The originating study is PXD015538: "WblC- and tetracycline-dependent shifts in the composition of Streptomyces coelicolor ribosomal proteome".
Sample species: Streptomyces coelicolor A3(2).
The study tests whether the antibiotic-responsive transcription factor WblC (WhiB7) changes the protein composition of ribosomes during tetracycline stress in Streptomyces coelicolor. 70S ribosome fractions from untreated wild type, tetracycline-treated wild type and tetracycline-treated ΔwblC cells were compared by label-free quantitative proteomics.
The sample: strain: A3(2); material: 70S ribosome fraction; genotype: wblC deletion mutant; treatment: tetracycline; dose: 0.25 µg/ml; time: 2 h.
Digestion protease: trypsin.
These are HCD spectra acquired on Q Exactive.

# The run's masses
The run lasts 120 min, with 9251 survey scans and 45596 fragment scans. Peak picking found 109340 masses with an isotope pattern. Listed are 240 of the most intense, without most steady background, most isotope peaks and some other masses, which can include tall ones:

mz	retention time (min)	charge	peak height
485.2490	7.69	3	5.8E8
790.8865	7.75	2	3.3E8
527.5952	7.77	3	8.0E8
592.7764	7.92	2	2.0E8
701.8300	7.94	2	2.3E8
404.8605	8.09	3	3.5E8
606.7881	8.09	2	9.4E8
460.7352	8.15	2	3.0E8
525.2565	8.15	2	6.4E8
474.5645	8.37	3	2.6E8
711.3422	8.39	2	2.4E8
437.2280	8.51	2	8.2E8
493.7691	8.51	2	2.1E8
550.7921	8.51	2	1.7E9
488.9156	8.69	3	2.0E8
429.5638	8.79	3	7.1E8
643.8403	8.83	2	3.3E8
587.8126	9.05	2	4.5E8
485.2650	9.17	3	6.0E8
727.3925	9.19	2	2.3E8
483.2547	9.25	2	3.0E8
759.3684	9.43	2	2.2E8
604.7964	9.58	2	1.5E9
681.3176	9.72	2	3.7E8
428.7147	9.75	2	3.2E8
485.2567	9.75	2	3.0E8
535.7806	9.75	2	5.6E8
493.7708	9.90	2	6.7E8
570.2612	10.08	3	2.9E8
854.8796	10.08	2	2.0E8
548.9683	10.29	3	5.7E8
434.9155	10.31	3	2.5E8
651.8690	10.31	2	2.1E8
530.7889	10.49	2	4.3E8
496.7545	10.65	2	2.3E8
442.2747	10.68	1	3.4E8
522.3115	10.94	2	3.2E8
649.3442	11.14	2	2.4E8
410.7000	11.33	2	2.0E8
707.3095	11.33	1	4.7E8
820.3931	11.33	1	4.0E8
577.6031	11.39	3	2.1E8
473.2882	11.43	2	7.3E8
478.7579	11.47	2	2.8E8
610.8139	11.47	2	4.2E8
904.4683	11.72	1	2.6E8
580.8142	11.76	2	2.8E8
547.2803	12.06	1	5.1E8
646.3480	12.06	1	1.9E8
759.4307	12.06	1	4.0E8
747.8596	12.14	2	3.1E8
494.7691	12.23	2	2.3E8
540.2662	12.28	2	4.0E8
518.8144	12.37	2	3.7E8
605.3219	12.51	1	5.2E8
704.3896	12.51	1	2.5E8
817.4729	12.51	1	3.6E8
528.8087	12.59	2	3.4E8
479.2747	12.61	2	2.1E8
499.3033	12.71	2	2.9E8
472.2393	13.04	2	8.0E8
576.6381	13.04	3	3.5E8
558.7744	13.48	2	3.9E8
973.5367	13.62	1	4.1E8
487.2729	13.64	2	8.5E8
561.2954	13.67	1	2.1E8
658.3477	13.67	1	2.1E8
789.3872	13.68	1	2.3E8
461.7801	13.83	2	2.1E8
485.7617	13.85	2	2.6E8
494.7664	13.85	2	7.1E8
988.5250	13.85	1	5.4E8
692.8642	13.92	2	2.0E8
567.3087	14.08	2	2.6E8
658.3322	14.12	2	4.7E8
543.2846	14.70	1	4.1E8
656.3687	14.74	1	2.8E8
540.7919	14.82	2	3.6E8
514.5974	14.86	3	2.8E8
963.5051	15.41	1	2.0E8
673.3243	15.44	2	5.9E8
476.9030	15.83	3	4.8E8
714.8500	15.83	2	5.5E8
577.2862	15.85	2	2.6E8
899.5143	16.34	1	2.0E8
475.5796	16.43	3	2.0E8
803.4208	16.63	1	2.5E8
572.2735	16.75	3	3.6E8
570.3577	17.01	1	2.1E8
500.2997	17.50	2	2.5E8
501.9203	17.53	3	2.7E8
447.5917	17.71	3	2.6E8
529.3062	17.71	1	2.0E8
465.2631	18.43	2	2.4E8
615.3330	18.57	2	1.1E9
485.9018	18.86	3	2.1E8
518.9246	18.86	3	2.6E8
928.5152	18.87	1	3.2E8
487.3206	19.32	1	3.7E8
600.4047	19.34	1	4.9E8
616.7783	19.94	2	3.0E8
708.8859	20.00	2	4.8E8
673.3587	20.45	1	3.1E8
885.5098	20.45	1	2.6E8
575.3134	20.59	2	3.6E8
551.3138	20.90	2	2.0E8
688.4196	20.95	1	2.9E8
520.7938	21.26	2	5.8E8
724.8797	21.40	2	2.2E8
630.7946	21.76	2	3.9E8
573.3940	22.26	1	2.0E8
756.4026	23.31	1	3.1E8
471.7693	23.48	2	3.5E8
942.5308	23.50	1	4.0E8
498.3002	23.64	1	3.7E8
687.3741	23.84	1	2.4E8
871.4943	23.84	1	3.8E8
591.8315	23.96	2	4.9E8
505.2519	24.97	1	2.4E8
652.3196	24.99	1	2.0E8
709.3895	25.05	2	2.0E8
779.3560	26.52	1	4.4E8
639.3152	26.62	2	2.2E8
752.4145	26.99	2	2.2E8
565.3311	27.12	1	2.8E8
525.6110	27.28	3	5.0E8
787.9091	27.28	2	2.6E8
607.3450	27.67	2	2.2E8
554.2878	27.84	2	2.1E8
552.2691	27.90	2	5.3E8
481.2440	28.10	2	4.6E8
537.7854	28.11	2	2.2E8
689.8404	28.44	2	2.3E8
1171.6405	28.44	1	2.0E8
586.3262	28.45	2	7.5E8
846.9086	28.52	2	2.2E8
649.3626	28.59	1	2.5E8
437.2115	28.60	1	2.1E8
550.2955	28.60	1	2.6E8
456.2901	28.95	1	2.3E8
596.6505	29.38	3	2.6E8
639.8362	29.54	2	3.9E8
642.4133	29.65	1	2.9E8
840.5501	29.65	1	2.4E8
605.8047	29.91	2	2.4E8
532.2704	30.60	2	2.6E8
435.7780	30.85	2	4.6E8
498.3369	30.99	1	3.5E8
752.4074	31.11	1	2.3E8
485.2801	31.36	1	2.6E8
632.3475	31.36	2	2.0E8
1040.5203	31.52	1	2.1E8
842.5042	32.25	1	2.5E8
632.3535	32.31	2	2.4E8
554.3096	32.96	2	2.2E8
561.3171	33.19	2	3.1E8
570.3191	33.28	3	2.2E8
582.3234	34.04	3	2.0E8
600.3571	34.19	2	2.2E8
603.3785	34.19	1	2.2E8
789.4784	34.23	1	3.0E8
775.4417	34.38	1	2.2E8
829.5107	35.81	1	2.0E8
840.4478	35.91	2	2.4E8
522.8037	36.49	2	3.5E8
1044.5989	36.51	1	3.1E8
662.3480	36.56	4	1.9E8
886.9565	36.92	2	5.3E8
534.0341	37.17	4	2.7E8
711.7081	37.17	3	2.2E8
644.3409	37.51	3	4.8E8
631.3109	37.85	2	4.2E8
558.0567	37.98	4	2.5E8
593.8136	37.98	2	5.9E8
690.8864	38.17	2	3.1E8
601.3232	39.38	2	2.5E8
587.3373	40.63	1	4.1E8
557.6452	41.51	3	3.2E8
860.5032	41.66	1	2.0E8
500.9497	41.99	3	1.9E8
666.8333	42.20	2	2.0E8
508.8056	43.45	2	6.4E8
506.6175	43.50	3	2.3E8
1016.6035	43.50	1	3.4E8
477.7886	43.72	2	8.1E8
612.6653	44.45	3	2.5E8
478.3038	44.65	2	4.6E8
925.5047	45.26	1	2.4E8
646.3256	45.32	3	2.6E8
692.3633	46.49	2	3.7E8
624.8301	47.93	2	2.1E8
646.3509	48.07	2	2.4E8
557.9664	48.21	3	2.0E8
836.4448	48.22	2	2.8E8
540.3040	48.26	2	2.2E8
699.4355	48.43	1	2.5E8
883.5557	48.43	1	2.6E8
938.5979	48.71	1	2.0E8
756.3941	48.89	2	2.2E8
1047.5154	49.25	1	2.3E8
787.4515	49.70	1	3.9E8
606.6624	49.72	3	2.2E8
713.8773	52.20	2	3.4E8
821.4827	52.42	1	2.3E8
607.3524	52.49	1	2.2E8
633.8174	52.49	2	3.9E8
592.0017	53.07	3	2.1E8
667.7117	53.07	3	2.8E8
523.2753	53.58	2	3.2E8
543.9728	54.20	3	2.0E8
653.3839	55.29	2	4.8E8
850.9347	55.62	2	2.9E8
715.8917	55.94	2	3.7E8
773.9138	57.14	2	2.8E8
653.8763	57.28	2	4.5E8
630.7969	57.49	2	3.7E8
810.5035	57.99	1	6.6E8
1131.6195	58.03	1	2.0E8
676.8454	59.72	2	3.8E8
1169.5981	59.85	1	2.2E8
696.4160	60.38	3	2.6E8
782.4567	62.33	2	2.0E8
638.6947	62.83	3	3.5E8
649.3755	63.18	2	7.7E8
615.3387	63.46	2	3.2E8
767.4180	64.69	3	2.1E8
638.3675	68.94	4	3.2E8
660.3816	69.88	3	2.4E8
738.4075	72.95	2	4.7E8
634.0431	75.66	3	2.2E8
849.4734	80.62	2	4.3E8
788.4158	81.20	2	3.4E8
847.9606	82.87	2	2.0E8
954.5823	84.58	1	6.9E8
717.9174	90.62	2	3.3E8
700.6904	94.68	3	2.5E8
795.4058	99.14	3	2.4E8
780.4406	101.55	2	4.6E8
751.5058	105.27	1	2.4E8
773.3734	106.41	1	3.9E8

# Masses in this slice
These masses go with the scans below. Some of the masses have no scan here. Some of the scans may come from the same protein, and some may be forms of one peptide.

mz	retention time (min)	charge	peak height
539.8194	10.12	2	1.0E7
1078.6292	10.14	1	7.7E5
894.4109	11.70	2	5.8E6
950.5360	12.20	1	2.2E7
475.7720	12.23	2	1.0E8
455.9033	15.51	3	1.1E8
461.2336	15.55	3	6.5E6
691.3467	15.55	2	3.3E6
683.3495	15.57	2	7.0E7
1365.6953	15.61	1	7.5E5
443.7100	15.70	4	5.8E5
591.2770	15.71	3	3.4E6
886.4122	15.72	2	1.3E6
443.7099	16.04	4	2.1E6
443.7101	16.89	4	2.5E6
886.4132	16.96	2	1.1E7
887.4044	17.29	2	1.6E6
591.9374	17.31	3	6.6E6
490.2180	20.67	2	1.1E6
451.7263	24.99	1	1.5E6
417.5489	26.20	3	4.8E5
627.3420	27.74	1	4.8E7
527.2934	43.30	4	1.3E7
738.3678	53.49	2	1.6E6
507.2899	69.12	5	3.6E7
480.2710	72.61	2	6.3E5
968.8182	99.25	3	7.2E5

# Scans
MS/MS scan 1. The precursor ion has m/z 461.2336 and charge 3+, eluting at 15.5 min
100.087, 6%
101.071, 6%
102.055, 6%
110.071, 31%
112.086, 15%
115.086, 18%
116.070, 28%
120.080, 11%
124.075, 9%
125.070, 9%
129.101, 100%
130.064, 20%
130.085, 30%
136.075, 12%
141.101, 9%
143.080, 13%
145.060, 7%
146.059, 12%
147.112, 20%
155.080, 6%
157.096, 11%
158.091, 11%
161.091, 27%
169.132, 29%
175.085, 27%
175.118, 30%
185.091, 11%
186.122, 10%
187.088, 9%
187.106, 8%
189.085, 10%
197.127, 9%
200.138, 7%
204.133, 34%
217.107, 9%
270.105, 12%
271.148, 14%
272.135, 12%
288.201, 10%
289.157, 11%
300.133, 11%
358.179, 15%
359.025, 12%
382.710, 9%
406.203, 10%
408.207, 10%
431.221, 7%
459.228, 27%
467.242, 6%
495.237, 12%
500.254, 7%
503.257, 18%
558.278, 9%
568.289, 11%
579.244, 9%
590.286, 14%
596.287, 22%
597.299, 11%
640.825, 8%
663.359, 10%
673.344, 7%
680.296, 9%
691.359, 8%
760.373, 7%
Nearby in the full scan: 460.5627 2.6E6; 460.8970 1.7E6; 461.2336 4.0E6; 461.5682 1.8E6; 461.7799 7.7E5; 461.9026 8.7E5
Explained peaks:
- 147.112: y1+
- 204.133: y2+
- 406.203: y3+
- 503.257: y4+
- 590.286: y5+
- 640.825: y12++
- 189.085: b2+
- 459.228: b5+
- 596.287: b6+
- 129.101: y1-H2O+
- 130.085: y1-NH3+
- 186.122: y2-H2O+
- 187.106: y2-NH3+
- 431.221: b9-H2O++
- 161.091: a2+
- 568.289: a6+
- 271.148: internal GGR
- 358.179: internal SGGR
- 408.207: internal GGRH
- 110.071: Imm-H
- 112.086: Imm-R-NH3
ID: TSGGRHPVSPW[+15.9949]GK [likely]

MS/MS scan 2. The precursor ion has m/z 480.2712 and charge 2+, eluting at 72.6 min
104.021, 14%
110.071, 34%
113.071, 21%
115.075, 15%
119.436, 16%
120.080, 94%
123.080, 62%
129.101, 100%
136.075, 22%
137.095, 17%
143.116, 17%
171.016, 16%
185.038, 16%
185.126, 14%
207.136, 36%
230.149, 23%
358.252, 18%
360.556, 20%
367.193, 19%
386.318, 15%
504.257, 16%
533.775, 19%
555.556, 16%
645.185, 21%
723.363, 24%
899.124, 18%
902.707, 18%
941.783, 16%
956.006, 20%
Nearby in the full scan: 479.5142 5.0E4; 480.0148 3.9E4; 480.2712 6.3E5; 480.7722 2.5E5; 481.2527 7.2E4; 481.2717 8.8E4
Explained peaks:
- 504.257: y4+
- 129.101: y1-H2O+
ID: KVVEDLEK [possible]

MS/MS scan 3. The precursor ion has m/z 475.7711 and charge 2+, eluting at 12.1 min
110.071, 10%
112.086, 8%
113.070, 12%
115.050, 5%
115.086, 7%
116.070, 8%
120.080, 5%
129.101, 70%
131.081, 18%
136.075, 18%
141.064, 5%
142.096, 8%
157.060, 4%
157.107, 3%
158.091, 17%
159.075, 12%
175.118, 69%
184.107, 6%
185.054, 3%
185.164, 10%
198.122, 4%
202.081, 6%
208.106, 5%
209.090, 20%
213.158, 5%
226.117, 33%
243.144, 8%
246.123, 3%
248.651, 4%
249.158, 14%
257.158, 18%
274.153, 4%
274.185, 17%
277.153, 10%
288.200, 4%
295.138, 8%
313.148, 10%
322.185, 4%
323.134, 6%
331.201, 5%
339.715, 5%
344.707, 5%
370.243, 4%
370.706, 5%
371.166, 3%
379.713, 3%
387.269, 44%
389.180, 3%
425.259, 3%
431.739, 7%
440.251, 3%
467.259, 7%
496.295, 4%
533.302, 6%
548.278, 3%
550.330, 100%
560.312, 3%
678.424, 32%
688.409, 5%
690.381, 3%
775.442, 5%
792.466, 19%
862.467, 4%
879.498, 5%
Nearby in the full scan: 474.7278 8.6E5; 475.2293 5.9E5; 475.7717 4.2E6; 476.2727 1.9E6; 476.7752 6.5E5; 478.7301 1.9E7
Explained peaks:
- 175.118: y1+
- 274.185: y2+
- 387.269: y3+
- 550.330: y4+
- 678.424: y5+
- 339.715: y5++
- 792.466: y6+
- 879.498: y7+
- 440.251: y7++
- 159.075: b2+
- 157.107: y1-H2O+
- 158.091: y1-NH3+
- 257.158: y2-NH3+
- 370.243: y3-NH3+
- 533.302: y4-NH3+
- 331.201: y5-NH3++
- 775.442: y6-NH3+
- 862.467: y7-NH3+
- 431.739: y7-NH3++
- 141.064: b2-H2O+
- 379.713: b7-H2O++
- 131.081: a2+
- 467.259: parent-NH3++
- 185.164: internal IV-CO
- 202.081: internal SN
- 213.158: internal IV
- 243.144: internal NK
- 249.158: internal YI-CO
- 277.153: internal YI
- 112.086: Imm-R-NH3
- 136.075: Imm-Y
ID: ASNKYIVR [confident]

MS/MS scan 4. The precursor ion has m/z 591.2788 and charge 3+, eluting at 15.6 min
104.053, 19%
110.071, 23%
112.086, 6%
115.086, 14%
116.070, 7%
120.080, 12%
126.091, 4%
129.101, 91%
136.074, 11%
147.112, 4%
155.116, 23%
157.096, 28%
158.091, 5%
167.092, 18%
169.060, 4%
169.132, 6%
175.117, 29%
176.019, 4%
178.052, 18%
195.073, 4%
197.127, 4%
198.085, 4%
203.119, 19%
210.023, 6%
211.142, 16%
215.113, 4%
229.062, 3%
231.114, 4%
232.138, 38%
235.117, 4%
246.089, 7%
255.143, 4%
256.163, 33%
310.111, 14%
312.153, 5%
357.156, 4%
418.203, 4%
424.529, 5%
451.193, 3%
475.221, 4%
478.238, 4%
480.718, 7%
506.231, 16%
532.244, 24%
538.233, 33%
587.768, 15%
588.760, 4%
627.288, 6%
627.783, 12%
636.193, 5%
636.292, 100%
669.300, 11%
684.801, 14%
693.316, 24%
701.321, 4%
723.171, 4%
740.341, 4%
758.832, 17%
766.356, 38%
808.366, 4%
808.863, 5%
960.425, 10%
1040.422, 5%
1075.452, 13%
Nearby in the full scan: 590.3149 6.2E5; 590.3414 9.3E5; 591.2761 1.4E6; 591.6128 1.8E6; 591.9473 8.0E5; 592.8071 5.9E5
Explained peaks:
- 175.117: y1+
- 232.138: y2+
- 418.203: y4+
- 475.221: y5+
- 532.244: y6+
- 669.300: y7+
- 766.356: y8+
- 960.425: y9+
- 480.718: y9++
- 1075.452: y10+
- 538.233: y10++
- 587.768: y11++
- 636.292: y12++
- 693.316: y13++
- 758.832: y14++
- 808.366: y15++
- 157.096: b2+
- 256.163: b3+
- 158.091: y1-NH3+
- 215.113: y2-NH3+
- 627.288: y12-H2O++
- 627.783: y12-NH3++
- 684.801: y13-NH3++
- 129.101: a2+
- 169.132: internal PV-CO
- 197.127: internal PV
- 203.119: internal VM-CO
- 231.114: internal VM
- 235.117: internal PH
- 246.089: internal MN
- 310.111: internal DH[+57.0215]
- 312.153: internal PVD
- 506.231: internal PVDH[+57.0215]
- 740.341: internal PVDH[+57.0215]PH
- 104.053: Imm-M
- 110.071: Imm-H
- 112.086: Imm-R-NH3
- 808.863: y15++ iso1
ID: GVVMNPVDH[+57.0215]PHGGGEGR [probable]

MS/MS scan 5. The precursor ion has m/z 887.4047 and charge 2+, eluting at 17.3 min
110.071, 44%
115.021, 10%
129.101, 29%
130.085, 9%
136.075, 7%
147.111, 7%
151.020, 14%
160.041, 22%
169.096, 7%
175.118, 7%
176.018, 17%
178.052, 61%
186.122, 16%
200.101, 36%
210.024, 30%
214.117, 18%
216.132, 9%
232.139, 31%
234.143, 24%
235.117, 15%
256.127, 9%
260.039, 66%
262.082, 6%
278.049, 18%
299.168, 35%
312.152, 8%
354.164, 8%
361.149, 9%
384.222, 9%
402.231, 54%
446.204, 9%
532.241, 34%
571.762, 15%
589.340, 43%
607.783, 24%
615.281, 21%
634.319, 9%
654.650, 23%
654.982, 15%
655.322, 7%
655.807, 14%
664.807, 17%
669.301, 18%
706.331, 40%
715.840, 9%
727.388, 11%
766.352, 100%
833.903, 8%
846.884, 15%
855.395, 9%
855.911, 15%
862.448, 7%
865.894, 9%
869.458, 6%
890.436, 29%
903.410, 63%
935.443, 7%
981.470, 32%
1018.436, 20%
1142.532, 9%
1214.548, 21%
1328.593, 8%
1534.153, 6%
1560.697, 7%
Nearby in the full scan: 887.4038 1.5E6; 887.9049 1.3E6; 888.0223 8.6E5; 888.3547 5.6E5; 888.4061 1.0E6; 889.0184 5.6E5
Relative to scan 4, this peptide measures about 1.98 Da heavier. Recurring here: scan 4's y1+, y2+, y6+, y7+ and y8+.
Explained peaks:
- 175.118: y1+
- 232.139: y2+
- 532.241: y6+
- 669.301: y7+
- 766.352: y8+
- 903.410: y9+
- 1018.436: y10+
- 1214.548: y12+
- 607.783: y12++
- 1328.593: y13+
- 664.807: y13++
- 200.101: b2+
- 299.168: b3+
- 446.204: b4+
- 655.807: y13-H2O++
- 855.395: parent-CH4SO++
- 312.152: internal PVD
- 361.149: internal VM[+15.9949]N
- 110.071: Imm-H
ID: [+43.0058]-GVVM[+15.9949]NPVDHPHGGGEGR [likely]

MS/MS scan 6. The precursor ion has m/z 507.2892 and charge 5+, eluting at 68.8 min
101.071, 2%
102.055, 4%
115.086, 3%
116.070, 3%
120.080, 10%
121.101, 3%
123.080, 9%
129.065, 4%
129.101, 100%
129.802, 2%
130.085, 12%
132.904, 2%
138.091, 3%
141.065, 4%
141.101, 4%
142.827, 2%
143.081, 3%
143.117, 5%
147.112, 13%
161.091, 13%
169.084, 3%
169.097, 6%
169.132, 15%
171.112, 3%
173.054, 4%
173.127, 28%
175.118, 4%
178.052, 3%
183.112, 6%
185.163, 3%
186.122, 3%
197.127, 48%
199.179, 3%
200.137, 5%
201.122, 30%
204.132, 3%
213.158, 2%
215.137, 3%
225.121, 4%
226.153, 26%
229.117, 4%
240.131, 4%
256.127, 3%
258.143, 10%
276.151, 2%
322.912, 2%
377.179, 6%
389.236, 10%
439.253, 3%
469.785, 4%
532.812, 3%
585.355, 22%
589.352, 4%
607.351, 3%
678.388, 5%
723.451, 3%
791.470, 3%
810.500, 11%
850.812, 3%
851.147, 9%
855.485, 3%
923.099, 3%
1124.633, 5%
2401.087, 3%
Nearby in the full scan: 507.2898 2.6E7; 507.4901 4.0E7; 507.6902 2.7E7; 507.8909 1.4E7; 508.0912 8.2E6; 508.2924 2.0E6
Explained peaks: no assignments
ID: no reliable match

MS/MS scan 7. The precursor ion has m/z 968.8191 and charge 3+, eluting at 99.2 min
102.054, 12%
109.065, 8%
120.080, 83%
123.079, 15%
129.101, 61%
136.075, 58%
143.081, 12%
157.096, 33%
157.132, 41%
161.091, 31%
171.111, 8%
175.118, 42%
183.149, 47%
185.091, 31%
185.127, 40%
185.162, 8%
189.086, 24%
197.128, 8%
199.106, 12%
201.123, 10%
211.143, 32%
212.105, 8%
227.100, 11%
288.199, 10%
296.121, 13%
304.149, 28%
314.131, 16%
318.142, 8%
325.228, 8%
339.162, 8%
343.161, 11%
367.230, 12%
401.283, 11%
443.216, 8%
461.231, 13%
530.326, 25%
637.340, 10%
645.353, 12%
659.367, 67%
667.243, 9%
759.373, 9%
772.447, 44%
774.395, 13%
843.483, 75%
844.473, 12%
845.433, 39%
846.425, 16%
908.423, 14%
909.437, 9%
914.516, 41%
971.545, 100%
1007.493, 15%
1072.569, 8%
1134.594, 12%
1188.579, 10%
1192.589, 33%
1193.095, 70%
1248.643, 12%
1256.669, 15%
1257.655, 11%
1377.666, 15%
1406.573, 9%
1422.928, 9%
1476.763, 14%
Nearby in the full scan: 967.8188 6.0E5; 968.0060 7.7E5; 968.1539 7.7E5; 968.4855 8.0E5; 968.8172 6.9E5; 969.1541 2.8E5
Explained peaks:
- 461.231: y4+
- 645.353: y6+
- 774.395: y7+
- 845.433: y8+
- 1072.569: y10+
- 185.091: b2+
- 314.131: b3+
- 129.101: y1-H2O+
- 201.123: y2-NH3+
- 443.216: y4-H2O+
- 296.121: b3-H2O+
- 157.096: a2+
- 102.054: Imm-E
- 136.075: Imm-Y
ID: SPEPILSYDKC[+57.0215]TPLLDNLAEAIENAK selected as M+3 [likely]; or SPEPILSYDKC[+57.0215]TPLLDN[+0.9840]LAEAIENAK selected as M+2 [unlikely]
A deamidated peptide is hard to tell from a heavier isotope of the unmodified one.

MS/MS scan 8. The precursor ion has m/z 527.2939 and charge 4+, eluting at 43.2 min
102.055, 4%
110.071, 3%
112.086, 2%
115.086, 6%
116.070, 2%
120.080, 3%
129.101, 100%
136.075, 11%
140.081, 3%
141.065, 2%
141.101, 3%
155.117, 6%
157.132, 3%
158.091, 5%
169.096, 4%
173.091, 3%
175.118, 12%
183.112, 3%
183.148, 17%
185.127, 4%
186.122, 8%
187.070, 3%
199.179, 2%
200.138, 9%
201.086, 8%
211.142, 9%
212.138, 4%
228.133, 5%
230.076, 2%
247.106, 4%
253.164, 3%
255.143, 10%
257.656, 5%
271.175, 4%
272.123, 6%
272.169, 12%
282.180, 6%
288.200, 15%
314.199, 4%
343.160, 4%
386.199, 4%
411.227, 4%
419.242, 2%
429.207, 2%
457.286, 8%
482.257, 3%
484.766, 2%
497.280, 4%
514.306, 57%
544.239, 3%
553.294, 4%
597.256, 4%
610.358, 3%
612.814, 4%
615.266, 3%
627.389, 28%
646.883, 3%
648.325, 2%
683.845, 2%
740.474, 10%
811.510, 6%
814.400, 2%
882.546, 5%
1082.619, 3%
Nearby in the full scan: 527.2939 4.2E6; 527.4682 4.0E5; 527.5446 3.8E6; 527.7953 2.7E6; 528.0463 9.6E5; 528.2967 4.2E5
Explained peaks:
- 627.389: y6+
- 314.199: y6++
- 740.474: y7+
- 811.510: y8+
- 882.546: y9+
- 610.358: y6-NH3+
- 115.086: a2+
- 102.055: Imm-E
ID: AADPGMNELLIVAALQAAPKL [possible]

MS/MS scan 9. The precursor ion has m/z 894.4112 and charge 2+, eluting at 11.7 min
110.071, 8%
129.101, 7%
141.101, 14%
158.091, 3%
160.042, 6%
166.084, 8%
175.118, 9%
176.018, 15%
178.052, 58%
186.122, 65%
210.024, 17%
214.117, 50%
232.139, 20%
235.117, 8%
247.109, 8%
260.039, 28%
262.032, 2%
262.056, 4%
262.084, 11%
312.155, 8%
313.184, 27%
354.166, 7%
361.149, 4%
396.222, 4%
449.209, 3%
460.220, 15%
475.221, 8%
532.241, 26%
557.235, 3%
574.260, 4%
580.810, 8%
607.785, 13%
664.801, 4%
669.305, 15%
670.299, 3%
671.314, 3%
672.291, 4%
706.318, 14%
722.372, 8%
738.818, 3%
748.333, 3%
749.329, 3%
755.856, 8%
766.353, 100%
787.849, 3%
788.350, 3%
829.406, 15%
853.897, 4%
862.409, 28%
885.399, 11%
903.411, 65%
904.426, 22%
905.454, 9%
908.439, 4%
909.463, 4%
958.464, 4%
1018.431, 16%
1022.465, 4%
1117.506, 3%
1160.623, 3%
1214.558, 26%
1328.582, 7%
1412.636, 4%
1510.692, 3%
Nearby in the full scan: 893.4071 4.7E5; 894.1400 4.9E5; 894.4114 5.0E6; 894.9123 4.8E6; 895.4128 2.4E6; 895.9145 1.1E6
Against scan 4, the neutral mass is about 15.99 Da heavier. Recurring here: that scan's y1+, y2+, y5+, y6+, y7+ and y8+.
Explained peaks:
- 175.118: y1+
- 232.139: y2+
- 475.221: y5+
- 532.241: y6+
- 669.305: y7+
- 766.353: y8+
- 903.411: y9+
- 1018.431: y10+
- 1117.506: y11+
- 1214.558: y12+
- 607.785: y12++
- 664.801: y13++
- 787.849: y15++
- 214.117: b2+
- 313.184: b3+
- 460.220: b4+
- 574.260: b5+
- 671.314: b6+
- 885.399: b8+
- 1022.465: b9+
- 158.091: y1-NH3+
- 749.329: y8-NH3+
- 755.856: y15-CH4SO++
- 396.222: b4-CH4SO+
- 557.235: b5-NH3+
- 958.464: b9-CH4SO+
- 186.122: a2+
- 862.409: parent-CH4SO++
- 235.117: internal HP
- 247.109: internal VM[+15.9949]
- 262.084: internal M[+15.9949]N
- 312.155: internal PVD
- 361.149: internal VM[+15.9949]N
- 449.209: internal PVDH
- 110.071: Imm-H
- 788.350: y15++ iso1
ID: [+57.0215]-GVVM[+15.9949]NPVDHPHGGGEGR [likely]

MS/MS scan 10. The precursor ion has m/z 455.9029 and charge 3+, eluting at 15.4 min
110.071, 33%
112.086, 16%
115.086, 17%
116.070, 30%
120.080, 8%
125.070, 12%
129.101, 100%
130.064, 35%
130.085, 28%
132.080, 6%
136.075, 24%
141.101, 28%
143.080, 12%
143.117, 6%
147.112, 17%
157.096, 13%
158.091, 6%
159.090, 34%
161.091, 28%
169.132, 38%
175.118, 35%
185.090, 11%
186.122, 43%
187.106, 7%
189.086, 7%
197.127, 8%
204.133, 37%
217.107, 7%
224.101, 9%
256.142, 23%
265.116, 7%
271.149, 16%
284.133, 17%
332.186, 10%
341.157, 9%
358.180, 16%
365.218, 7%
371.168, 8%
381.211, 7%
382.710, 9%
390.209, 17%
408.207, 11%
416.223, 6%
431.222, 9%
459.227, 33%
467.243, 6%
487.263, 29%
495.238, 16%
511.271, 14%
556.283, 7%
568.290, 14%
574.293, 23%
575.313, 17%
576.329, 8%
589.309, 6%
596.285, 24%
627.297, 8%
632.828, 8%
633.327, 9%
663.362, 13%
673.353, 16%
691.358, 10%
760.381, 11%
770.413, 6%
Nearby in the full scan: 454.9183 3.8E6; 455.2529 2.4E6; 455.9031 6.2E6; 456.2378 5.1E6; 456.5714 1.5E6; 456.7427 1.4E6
Explained peaks:
- 147.112: y1+
- 204.133: y2+
- 390.209: y3+
- 487.263: y4+
- 574.293: y5+
- 770.413: y7+
- 589.309: y11++
- 632.828: y12++
- 189.086: b2+
- 459.227: b5+
- 596.285: b6+
- 129.101: y1-H2O+
- 130.085: y1-NH3+
- 186.122: y2-H2O+
- 187.106: y2-NH3+
- 556.283: y5-H2O+
- 161.091: a2+
- 568.290: a6+
- 271.149: internal GGR
- 341.157: internal PWG
- 358.180: internal SGGR
- 371.168: internal SPW
- 381.211: internal PVSP
- 408.207: internal GGRH
- 110.071: Imm-H
- 112.086: Imm-R-NH3
- 159.090: Imm-W
- 633.327: y12++ iso1
ID: TSGGRHPVSPWGK [confident]

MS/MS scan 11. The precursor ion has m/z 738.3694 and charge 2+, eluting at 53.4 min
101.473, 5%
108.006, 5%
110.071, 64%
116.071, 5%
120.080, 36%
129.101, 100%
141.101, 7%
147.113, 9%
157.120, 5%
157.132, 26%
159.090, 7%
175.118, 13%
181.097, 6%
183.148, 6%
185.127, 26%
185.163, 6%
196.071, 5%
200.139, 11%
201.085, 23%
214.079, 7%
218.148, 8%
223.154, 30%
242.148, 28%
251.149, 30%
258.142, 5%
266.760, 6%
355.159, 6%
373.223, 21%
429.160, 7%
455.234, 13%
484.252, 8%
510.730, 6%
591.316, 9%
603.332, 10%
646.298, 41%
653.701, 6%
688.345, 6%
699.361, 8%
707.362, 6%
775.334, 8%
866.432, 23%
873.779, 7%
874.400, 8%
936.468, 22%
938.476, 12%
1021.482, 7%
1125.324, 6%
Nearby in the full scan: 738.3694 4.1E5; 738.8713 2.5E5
Explained peaks:
- 147.113: y1+
- 218.148: y2+
- 646.298: y6+
- 775.334: y7+
- 874.400: y8+
- 1021.482: y9+
- 185.127: b2+
- 242.148: b3+
- 129.101: y1-H2O+
- 200.139: y2-H2O+
- 157.132: a2+
- 429.160: internal PSED
- 120.080: Imm-F
ID: ALGVNFVEPSEDAK [confident]

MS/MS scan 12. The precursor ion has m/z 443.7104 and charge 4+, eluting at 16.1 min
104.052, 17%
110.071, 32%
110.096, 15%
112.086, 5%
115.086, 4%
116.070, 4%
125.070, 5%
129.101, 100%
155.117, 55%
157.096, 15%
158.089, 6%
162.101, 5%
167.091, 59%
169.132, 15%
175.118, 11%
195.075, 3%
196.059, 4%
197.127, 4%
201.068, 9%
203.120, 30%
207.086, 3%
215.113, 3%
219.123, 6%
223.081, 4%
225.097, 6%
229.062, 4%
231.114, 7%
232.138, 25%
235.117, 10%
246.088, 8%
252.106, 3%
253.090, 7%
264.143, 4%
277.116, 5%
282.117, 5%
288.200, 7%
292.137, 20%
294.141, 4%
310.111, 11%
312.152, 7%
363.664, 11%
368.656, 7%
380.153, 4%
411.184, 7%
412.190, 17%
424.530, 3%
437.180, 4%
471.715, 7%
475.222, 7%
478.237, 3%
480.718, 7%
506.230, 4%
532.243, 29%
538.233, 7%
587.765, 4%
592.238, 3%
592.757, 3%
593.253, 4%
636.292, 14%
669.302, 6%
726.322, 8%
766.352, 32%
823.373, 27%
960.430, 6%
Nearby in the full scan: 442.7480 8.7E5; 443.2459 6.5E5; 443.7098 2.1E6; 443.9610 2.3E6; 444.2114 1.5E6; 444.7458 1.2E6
The same neutral mass as scan 4, at another charge and at about the same time. A modification may sit on another residue here, which would move the fragments between the two sites. Recurring here: scan 4's y2+, y5+, y6+, y9+, y9++, y10++, y11++ and y12++.
Explained peaks:
- 175.118: y1+
- 232.138: y2+
- 475.222: y5+
- 532.243: y6+
- 726.322: y7+
- 363.664: y7++
- 823.373: y8+
- 412.190: y8++
- 960.430: y9+
- 480.718: y9++
- 538.233: y10++
- 587.765: y11++
- 636.292: y12++
- 424.530: y12+++
- 157.096: b2+
- 158.089: y1-NH3+
- 215.113: y2-NH3+
- 471.715: y9-H2O++
- 669.302: b13-NH3++
- 129.101: a2+
- 169.132: internal PV-CO
- 197.127: internal PV
- 203.120: internal VM-CO
- 225.097: internal DH-CO
- 231.114: internal VM
- 235.117: internal HP
- 246.088: internal MN
- 252.106: internal H[+57.0215]G
- 253.090: internal DH
- 264.143: internal PH[+57.0215]-CO
- 292.137: internal PH[+57.0215]
- 312.152: internal PVD
- 592.238: internal PH[+57.0215]GGGE
- 104.052: Imm-M
- 110.071: Imm-H
- 112.086: Imm-R-NH3
ID: GVVMNPVDHPH[+57.0215]GGGEGR [likely]

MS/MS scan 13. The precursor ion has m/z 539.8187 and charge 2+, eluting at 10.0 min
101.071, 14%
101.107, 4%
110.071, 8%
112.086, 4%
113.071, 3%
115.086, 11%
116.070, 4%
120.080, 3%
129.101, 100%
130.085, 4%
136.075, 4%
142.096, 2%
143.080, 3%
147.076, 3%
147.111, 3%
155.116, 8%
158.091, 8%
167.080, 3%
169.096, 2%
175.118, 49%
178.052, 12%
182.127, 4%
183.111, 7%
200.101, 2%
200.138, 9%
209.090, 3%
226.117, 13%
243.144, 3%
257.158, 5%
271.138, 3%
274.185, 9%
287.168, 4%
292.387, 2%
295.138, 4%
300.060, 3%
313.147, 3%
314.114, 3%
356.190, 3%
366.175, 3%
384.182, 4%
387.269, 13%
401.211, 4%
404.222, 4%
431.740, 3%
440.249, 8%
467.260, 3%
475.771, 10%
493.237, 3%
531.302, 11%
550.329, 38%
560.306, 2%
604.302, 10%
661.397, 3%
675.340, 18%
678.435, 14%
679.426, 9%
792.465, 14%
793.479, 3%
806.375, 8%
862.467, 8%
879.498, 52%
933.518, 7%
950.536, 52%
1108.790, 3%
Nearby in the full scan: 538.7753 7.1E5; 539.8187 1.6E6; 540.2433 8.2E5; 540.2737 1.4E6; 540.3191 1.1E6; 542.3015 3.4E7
Relative to scan 3, this peptide measures about 128.10 Da heavier. The peaks in common include that scan's y1+, y2+, y3+, y4+, y6+, y7+ and y7++. Shifted by that mass: scan 3's b2+ to 287.168 (b3+ here).
Explained peaks:
- 175.118: y1+
- 274.185: y2+
- 387.269: y3+
- 550.329: y4+
- 792.465: y6+
- 879.498: y7+
- 440.249: y7++
- 950.536: y8+
- 475.771: y8++
- 200.138: b2+
- 287.168: b3+
- 401.211: b4+
- 158.091: y1-NH3+
- 257.158: y2-NH3+
- 661.397: y5-NH3+
- 862.467: y7-NH3+
- 431.740: y7-NH3++
- 467.260: y8-NH3++
- 182.127: b2-H2O+
- 183.111: b2-NH3+
- 384.182: b4-NH3+
- 675.340: b6-NH3+
- 101.107: a1+
- 531.302: parent-NH3++
- 243.144: internal NK
- 493.237: internal SNKY
- 112.086: Imm-R-NH3
- 136.075: Imm-Y
ID: KASNKYIVR [confident]

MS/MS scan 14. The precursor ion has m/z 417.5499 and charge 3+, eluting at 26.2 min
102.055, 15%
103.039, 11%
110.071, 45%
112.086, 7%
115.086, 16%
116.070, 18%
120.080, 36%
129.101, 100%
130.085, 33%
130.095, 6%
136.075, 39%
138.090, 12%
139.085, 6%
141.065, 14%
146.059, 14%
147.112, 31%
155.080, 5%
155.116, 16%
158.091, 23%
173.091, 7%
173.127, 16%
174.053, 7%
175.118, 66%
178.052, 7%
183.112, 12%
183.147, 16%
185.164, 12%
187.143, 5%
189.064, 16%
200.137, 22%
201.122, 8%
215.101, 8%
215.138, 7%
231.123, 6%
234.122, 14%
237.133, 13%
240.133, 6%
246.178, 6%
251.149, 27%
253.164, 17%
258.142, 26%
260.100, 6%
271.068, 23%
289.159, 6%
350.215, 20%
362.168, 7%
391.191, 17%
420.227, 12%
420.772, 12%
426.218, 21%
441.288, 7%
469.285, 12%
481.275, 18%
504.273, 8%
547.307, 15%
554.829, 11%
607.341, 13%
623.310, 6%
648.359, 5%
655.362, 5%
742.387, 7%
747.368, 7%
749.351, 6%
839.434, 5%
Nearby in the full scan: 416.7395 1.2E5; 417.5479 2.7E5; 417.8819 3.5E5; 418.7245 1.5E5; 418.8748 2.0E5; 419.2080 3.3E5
Explained peaks: no assignments
ID: no reliable match

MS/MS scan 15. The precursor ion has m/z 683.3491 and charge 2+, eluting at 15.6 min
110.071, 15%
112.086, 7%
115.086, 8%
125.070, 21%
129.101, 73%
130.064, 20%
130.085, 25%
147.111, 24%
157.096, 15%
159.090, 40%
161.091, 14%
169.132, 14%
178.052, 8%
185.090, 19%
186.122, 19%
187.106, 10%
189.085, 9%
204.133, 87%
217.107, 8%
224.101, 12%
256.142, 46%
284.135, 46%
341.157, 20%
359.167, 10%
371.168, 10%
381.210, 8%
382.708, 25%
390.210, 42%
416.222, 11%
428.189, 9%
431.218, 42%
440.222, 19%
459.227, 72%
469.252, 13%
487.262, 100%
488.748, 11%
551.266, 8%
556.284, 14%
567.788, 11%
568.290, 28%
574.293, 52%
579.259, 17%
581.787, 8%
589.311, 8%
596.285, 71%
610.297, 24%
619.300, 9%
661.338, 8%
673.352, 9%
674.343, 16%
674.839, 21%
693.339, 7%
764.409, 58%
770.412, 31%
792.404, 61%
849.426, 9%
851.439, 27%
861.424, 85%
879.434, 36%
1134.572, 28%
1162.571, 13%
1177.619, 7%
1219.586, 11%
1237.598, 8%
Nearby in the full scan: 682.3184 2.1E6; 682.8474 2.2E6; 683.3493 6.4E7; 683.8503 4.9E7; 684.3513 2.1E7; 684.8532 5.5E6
Same neutral mass as scan 10, at another charge and at about the same time. The peaks in common include scan 10's b6+, y1+, y2+, y3+, y4+, y5+, y7+ and y11++.
Explained peaks:
- 147.111: y1+
- 204.133: y2+
- 390.210: y3+
- 487.262: y4+
- 574.293: y5+
- 770.412: y7+
- 1177.619: y11+
- 589.311: y11++
- 189.085: b2+
- 459.227: b5+
- 596.285: b6+
- 693.339: b7+
- 792.404: b8+
- 879.434: b9+
- 440.222: b9++
- 488.748: b10++
- 1162.571: b11+
- 581.787: b11++
- 1219.586: b12+
- 610.297: b12++
- 129.101: y1-H2O+
- 130.085: y1-NH3+
- 186.122: y2-H2O+
- 187.106: y2-NH3+
- 469.252: y4-H2O+
- 556.284: y5-H2O+
- 579.259: b6-NH3+
- 861.424: b9-H2O+
- 431.218: b9-H2O++
- 161.091: a2+
- 568.290: a6+
- 764.409: a8+
- 851.439: a9+
- 1134.572: a11+
- 674.343: parent-H2O++
- 674.839: parent-NH3++
- 157.096: internal SP-CO
- 185.090: internal SP
- 256.142: internal PW-CO
- 284.135: internal PW
- 341.157: internal PWG
- 371.168: internal SPW
- 381.210: internal PVSP
- 428.189: internal SPWG
- 110.071: Imm-H
- 112.086: Imm-R-NH3
- 159.090: Imm-W
ID: TSGGRHPVSPWGK [confident]

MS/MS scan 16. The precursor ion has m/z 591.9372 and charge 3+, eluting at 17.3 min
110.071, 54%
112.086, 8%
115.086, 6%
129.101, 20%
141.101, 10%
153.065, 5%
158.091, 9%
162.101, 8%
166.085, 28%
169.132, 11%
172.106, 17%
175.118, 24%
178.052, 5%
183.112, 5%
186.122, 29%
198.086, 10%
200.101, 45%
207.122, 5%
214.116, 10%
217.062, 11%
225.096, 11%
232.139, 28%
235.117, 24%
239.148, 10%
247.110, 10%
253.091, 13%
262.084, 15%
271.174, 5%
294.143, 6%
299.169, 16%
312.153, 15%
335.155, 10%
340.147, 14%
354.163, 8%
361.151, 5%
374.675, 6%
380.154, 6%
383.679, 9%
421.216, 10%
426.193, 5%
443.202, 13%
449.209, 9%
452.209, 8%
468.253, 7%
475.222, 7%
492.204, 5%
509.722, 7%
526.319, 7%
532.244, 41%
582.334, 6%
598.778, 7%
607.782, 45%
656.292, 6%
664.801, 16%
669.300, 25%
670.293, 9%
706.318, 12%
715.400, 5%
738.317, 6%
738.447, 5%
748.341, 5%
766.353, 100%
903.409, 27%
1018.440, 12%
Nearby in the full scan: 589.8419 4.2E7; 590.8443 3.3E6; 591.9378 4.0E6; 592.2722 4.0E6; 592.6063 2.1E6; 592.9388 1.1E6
Relative to scan 4, this peptide measures about 1.98 Da heavier. The peaks in common include scan 4's y1+, y2+, y5+, y6+, y7+ and y8+.
Explained peaks:
- 175.118: y1+
- 232.139: y2+
- 475.222: y5+
- 532.244: y6+
- 669.300: y7+
- 335.155: y7++
- 766.353: y8+
- 383.679: y8++
- 903.409: y9+
- 452.209: y9++
- 1018.440: y10+
- 509.722: y10++
- 607.782: y12++
- 664.801: y13++
- 738.317: y14++
- 200.101: b2+
- 299.169: b3+
- 158.091: y1-NH3+
- 748.341: y8-H2O+
- 374.675: y8-H2O++
- 443.202: y9-H2O++
- 598.778: y12-H2O++
- 656.292: y13-NH3++
- 706.318: y14-CH4SO++
- 670.293: b13-NH3++
- 172.106: a2+
- 271.174: a3+
- 207.122: internal HP-CO
- 225.096: internal DH-CO
- 235.117: internal HP
- 247.110: internal VM[+15.9949]
- 253.091: internal DH
- 262.084: internal M[+15.9949]N
- 312.153: internal PVD
- 361.151: internal VM[+15.9949]N
- 426.193: internal NPVD
- 449.209: internal PVDH
- 110.071: Imm-H
- 112.086: Imm-R-NH3
ID: [+43.0058]-GVVM[+15.9949]NPVDHPHGGGEGR [probable]

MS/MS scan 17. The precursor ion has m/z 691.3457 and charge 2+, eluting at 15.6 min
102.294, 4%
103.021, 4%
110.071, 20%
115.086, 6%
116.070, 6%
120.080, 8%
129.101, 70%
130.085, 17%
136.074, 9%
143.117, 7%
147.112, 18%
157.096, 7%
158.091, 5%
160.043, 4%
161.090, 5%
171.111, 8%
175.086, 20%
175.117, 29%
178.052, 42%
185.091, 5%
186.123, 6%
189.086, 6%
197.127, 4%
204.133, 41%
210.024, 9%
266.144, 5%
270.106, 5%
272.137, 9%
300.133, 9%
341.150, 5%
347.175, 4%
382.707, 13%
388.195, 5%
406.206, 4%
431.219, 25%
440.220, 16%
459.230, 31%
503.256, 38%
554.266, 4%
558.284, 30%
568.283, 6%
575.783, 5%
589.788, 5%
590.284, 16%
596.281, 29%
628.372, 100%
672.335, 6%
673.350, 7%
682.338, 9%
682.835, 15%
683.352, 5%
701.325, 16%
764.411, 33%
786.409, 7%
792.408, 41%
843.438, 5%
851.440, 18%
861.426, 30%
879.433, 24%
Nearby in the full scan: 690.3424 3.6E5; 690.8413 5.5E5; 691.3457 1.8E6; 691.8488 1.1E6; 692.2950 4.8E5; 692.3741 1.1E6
Relative to scan 10, this peptide measures about 15.99 Da heavier. The peaks in common include that scan's b2+, b5+, b6+, y1+ and y2+. Shifted by that mass: that scan's y3+ to 406.206, y4+ to 503.256, y5+ to 590.284, y7+ to 786.409.
Explained peaks:
- 147.112: y1+
- 204.133: y2+
- 406.206: y3+
- 503.256: y4+
- 590.284: y5+
- 786.409: y7+
- 189.086: b2+
- 459.230: b5+
- 596.281: b6+
- 347.175: b7++
- 792.408: b8+
- 879.433: b9+
- 440.220: b9++
- 589.788: b11++
- 129.101: y1-H2O+
- 130.085: y1-NH3+
- 186.123: y2-H2O+
- 672.335: y6-NH3+
- 388.195: b8-NH3++
- 861.426: b9-H2O+
- 431.219: b9-H2O++
- 161.090: a2+
- 764.411: a8+
- 851.440: a9+
- 682.338: parent-H2O++
- 682.835: parent-NH3++
- 157.096: internal SP-CO
- 185.091: internal SP
- 197.127: internal PV
- 272.137: internal PW[+15.9949]-CO
- 300.133: internal PW[+15.9949]
- 110.071: Imm-H
ID: TSGGRHPVSPW[+15.9949]GK [likely]

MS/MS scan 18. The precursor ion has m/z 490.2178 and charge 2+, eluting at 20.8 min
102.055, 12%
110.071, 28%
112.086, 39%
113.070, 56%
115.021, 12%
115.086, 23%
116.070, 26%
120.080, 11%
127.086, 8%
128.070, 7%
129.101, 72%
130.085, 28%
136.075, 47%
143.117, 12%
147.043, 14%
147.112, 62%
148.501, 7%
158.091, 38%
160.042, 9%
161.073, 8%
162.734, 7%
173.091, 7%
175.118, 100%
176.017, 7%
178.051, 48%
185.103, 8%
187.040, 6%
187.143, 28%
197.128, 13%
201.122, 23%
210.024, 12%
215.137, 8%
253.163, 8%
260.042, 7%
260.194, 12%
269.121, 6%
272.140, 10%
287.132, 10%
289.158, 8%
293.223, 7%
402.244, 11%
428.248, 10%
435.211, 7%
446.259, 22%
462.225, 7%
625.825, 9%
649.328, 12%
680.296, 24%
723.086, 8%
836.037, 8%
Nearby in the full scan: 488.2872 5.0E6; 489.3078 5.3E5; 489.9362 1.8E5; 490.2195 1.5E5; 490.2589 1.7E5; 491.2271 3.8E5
Explained peaks: no assignments
ID: not identified

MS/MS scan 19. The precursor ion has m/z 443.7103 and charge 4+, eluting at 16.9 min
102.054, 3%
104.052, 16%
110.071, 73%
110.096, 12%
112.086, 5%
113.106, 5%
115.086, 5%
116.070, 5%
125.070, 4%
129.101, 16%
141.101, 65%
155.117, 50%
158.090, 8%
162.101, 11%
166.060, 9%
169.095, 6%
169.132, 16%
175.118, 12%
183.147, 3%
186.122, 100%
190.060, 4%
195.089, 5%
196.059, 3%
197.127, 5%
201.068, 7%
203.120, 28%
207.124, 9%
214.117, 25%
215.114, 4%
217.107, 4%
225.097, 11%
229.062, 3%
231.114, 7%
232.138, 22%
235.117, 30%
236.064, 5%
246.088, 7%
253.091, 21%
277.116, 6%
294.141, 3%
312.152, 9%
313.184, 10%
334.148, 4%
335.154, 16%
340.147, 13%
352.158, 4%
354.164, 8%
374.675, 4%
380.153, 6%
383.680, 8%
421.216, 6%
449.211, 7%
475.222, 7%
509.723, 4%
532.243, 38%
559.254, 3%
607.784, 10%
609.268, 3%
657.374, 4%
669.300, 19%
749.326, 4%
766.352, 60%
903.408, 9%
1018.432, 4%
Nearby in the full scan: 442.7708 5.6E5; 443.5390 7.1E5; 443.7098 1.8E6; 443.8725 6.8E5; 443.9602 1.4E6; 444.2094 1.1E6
Same neutral mass as scan 4, in a different charge state. A modification may sit on another residue here, which would move the fragments between the two sites. The peaks in common include that scan's y1+, y2+, y5+, y6+, y7+ and y8+.
Explained peaks:
- 175.118: y1+
- 232.138: y2+
- 475.222: y5+
- 532.243: y6+
- 669.300: y7+
- 335.154: y7++
- 766.352: y8+
- 383.680: y8++
- 903.408: y9+
- 1018.432: y10+
- 509.723: y10++
- 340.147: y10+++
- 559.254: y11++
- 607.784: y12++
- 214.117: b2+
- 313.184: b3+
- 158.090: y1-NH3+
- 215.114: y2-NH3+
- 749.326: y8-NH3+
- 374.675: y8-H2O++
- 186.122: a2+
- 169.132: internal PV-CO
- 197.127: internal PV
- 203.120: internal VM-CO
- 207.124: internal HP-CO
- 225.097: internal DH-CO
- 231.114: internal VM
- 235.117: internal HP
- 246.088: internal MN
- 253.091: internal DH
- 312.152: internal PVD
- 352.158: internal VDH
- 449.211: internal PVDH
- 102.054: Imm-E
- 104.052: Imm-M
- 110.071: Imm-H
- 112.086: Imm-R-NH3
ID: [+57.0215]-GVVMNPVDHPHGGGEGR [likely]

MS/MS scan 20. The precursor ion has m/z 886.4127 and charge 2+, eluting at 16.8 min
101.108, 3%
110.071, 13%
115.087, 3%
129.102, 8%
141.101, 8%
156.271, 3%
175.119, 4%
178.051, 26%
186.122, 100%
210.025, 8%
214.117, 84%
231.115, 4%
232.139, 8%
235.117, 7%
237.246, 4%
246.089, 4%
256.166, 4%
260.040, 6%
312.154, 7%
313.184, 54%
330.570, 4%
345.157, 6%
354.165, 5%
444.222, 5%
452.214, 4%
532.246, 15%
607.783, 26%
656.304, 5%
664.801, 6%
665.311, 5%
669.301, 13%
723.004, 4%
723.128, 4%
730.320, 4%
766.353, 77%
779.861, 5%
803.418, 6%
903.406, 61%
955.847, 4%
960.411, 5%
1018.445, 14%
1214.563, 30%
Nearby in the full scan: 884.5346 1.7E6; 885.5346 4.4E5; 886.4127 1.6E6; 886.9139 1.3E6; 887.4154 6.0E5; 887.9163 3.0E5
Same neutral mass as scan 4, in a different charge state. A modification may sit on another residue here, which would move the fragments between the two sites. Shared peaks include that scan's y1+, y2+, y6+, y7+ and y8+.
Explained peaks:
- 175.119: y1+
- 232.139: y2+
- 532.246: y6+
- 669.301: y7+
- 766.353: y8+
- 903.406: y9+
- 452.214: y9++
- 1018.445: y10+
- 1214.563: y12+
- 607.783: y12++
- 664.801: y13++
- 730.320: y14++
- 779.861: y15++
- 214.117: b2+
- 313.184: b3+
- 444.222: b4+
- 656.304: y13-NH3++
- 186.122: a2+
- 231.115: internal VM
- 235.117: internal HP
- 246.089: internal MN
- 312.154: internal PVD
- 345.157: internal VMN
- 110.071: Imm-H
ID: [+57.0215]-GVVMNPVDHPHGGGEGR [likely]

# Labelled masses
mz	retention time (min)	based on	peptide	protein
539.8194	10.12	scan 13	KASNKYIVR	rplB
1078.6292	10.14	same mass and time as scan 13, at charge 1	KASNKYIVR	rplB
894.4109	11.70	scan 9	[+57.0215]-GVVM[+15.9949]NPVDHPHGGGEGR (uncertain)	rplB, if the peptide is right
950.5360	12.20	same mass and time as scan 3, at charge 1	ASNKYIVR	rplB
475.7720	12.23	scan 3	ASNKYIVR	rplB
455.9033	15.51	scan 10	TSGGRHPVSPWGK	rplB
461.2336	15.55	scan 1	TSGGRHPVSPW[+15.9949]GK (uncertain)	rplB, if the peptide is right
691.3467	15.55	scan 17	TSGGRHPVSPW[+15.9949]GK (uncertain)	rplB, if the peptide is right
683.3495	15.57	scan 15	TSGGRHPVSPWGK	rplB
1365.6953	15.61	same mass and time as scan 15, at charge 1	TSGGRHPVSPWGK	rplB
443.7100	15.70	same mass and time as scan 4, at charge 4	GVVMNPVDH[+57.0215]PHGGGEGR	rplB
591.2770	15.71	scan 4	GVVMNPVDH[+57.0215]PHGGGEGR	rplB
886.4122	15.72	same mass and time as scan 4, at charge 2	GVVMNPVDH[+57.0215]PHGGGEGR	rplB
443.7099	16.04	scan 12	GVVMNPVDHPH[+57.0215]GGGEGR (uncertain)	rplB, if the peptide is right
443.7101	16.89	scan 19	[+57.0215]-GVVMNPVDHPHGGGEGR (uncertain)	rplB, if the peptide is right
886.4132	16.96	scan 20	[+57.0215]-GVVMNPVDHPHGGGEGR (uncertain)	rplB, if the peptide is right
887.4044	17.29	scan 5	[+43.0058]-GVVM[+15.9949]NPVDHPHGGGEGR (uncertain)	rplB, if the peptide is right
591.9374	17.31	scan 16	[+43.0058]-GVVM[+15.9949]NPVDHPHGGGEGR	rplB
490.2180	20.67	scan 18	unknown	-
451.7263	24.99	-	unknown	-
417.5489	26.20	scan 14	unknown	-
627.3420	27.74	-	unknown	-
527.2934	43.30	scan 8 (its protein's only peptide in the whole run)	AADPGMNELLIVAALQAAPKL (uncertain)	Integral membrane lysyl-tRNA synthetase (Q9X8H7), if the peptide is right (rests on one peptide)
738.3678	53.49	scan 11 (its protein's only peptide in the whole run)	ALGVNFVEPSEDAK	Secreted protein (Q9L074) (rests on one peptide)
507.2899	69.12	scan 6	unknown	-
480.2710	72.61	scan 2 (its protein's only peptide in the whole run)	KVVEDLEK (uncertain)	VWFA domain-containing protein (Q9KY59), if the peptide is right (rests on one peptide)
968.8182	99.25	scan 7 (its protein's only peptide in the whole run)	SPEPILSYDKC[+57.0215]TPLLDNLAEAIENAK selected as M+3 (uncertain)	Secreted protein (Q9L074) (rests on one peptide)

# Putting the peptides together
- Scans 3, 4, 10, 13, 15 and 16: 4 peptides of Large ribosomal subunit protein uL2 (rplB, Q9L0D7). These scans cover residues 223-252 and 262-270 of its 278 residues. Scans 1, 5, 9, 12, 17, 19 and 20 may belong here too.
- Scans 7 and 11: 2 peptides of Secreted protein (SCO2780, Q9L074). These scans cover residues 251-264 and 321-346 of its 349 residues.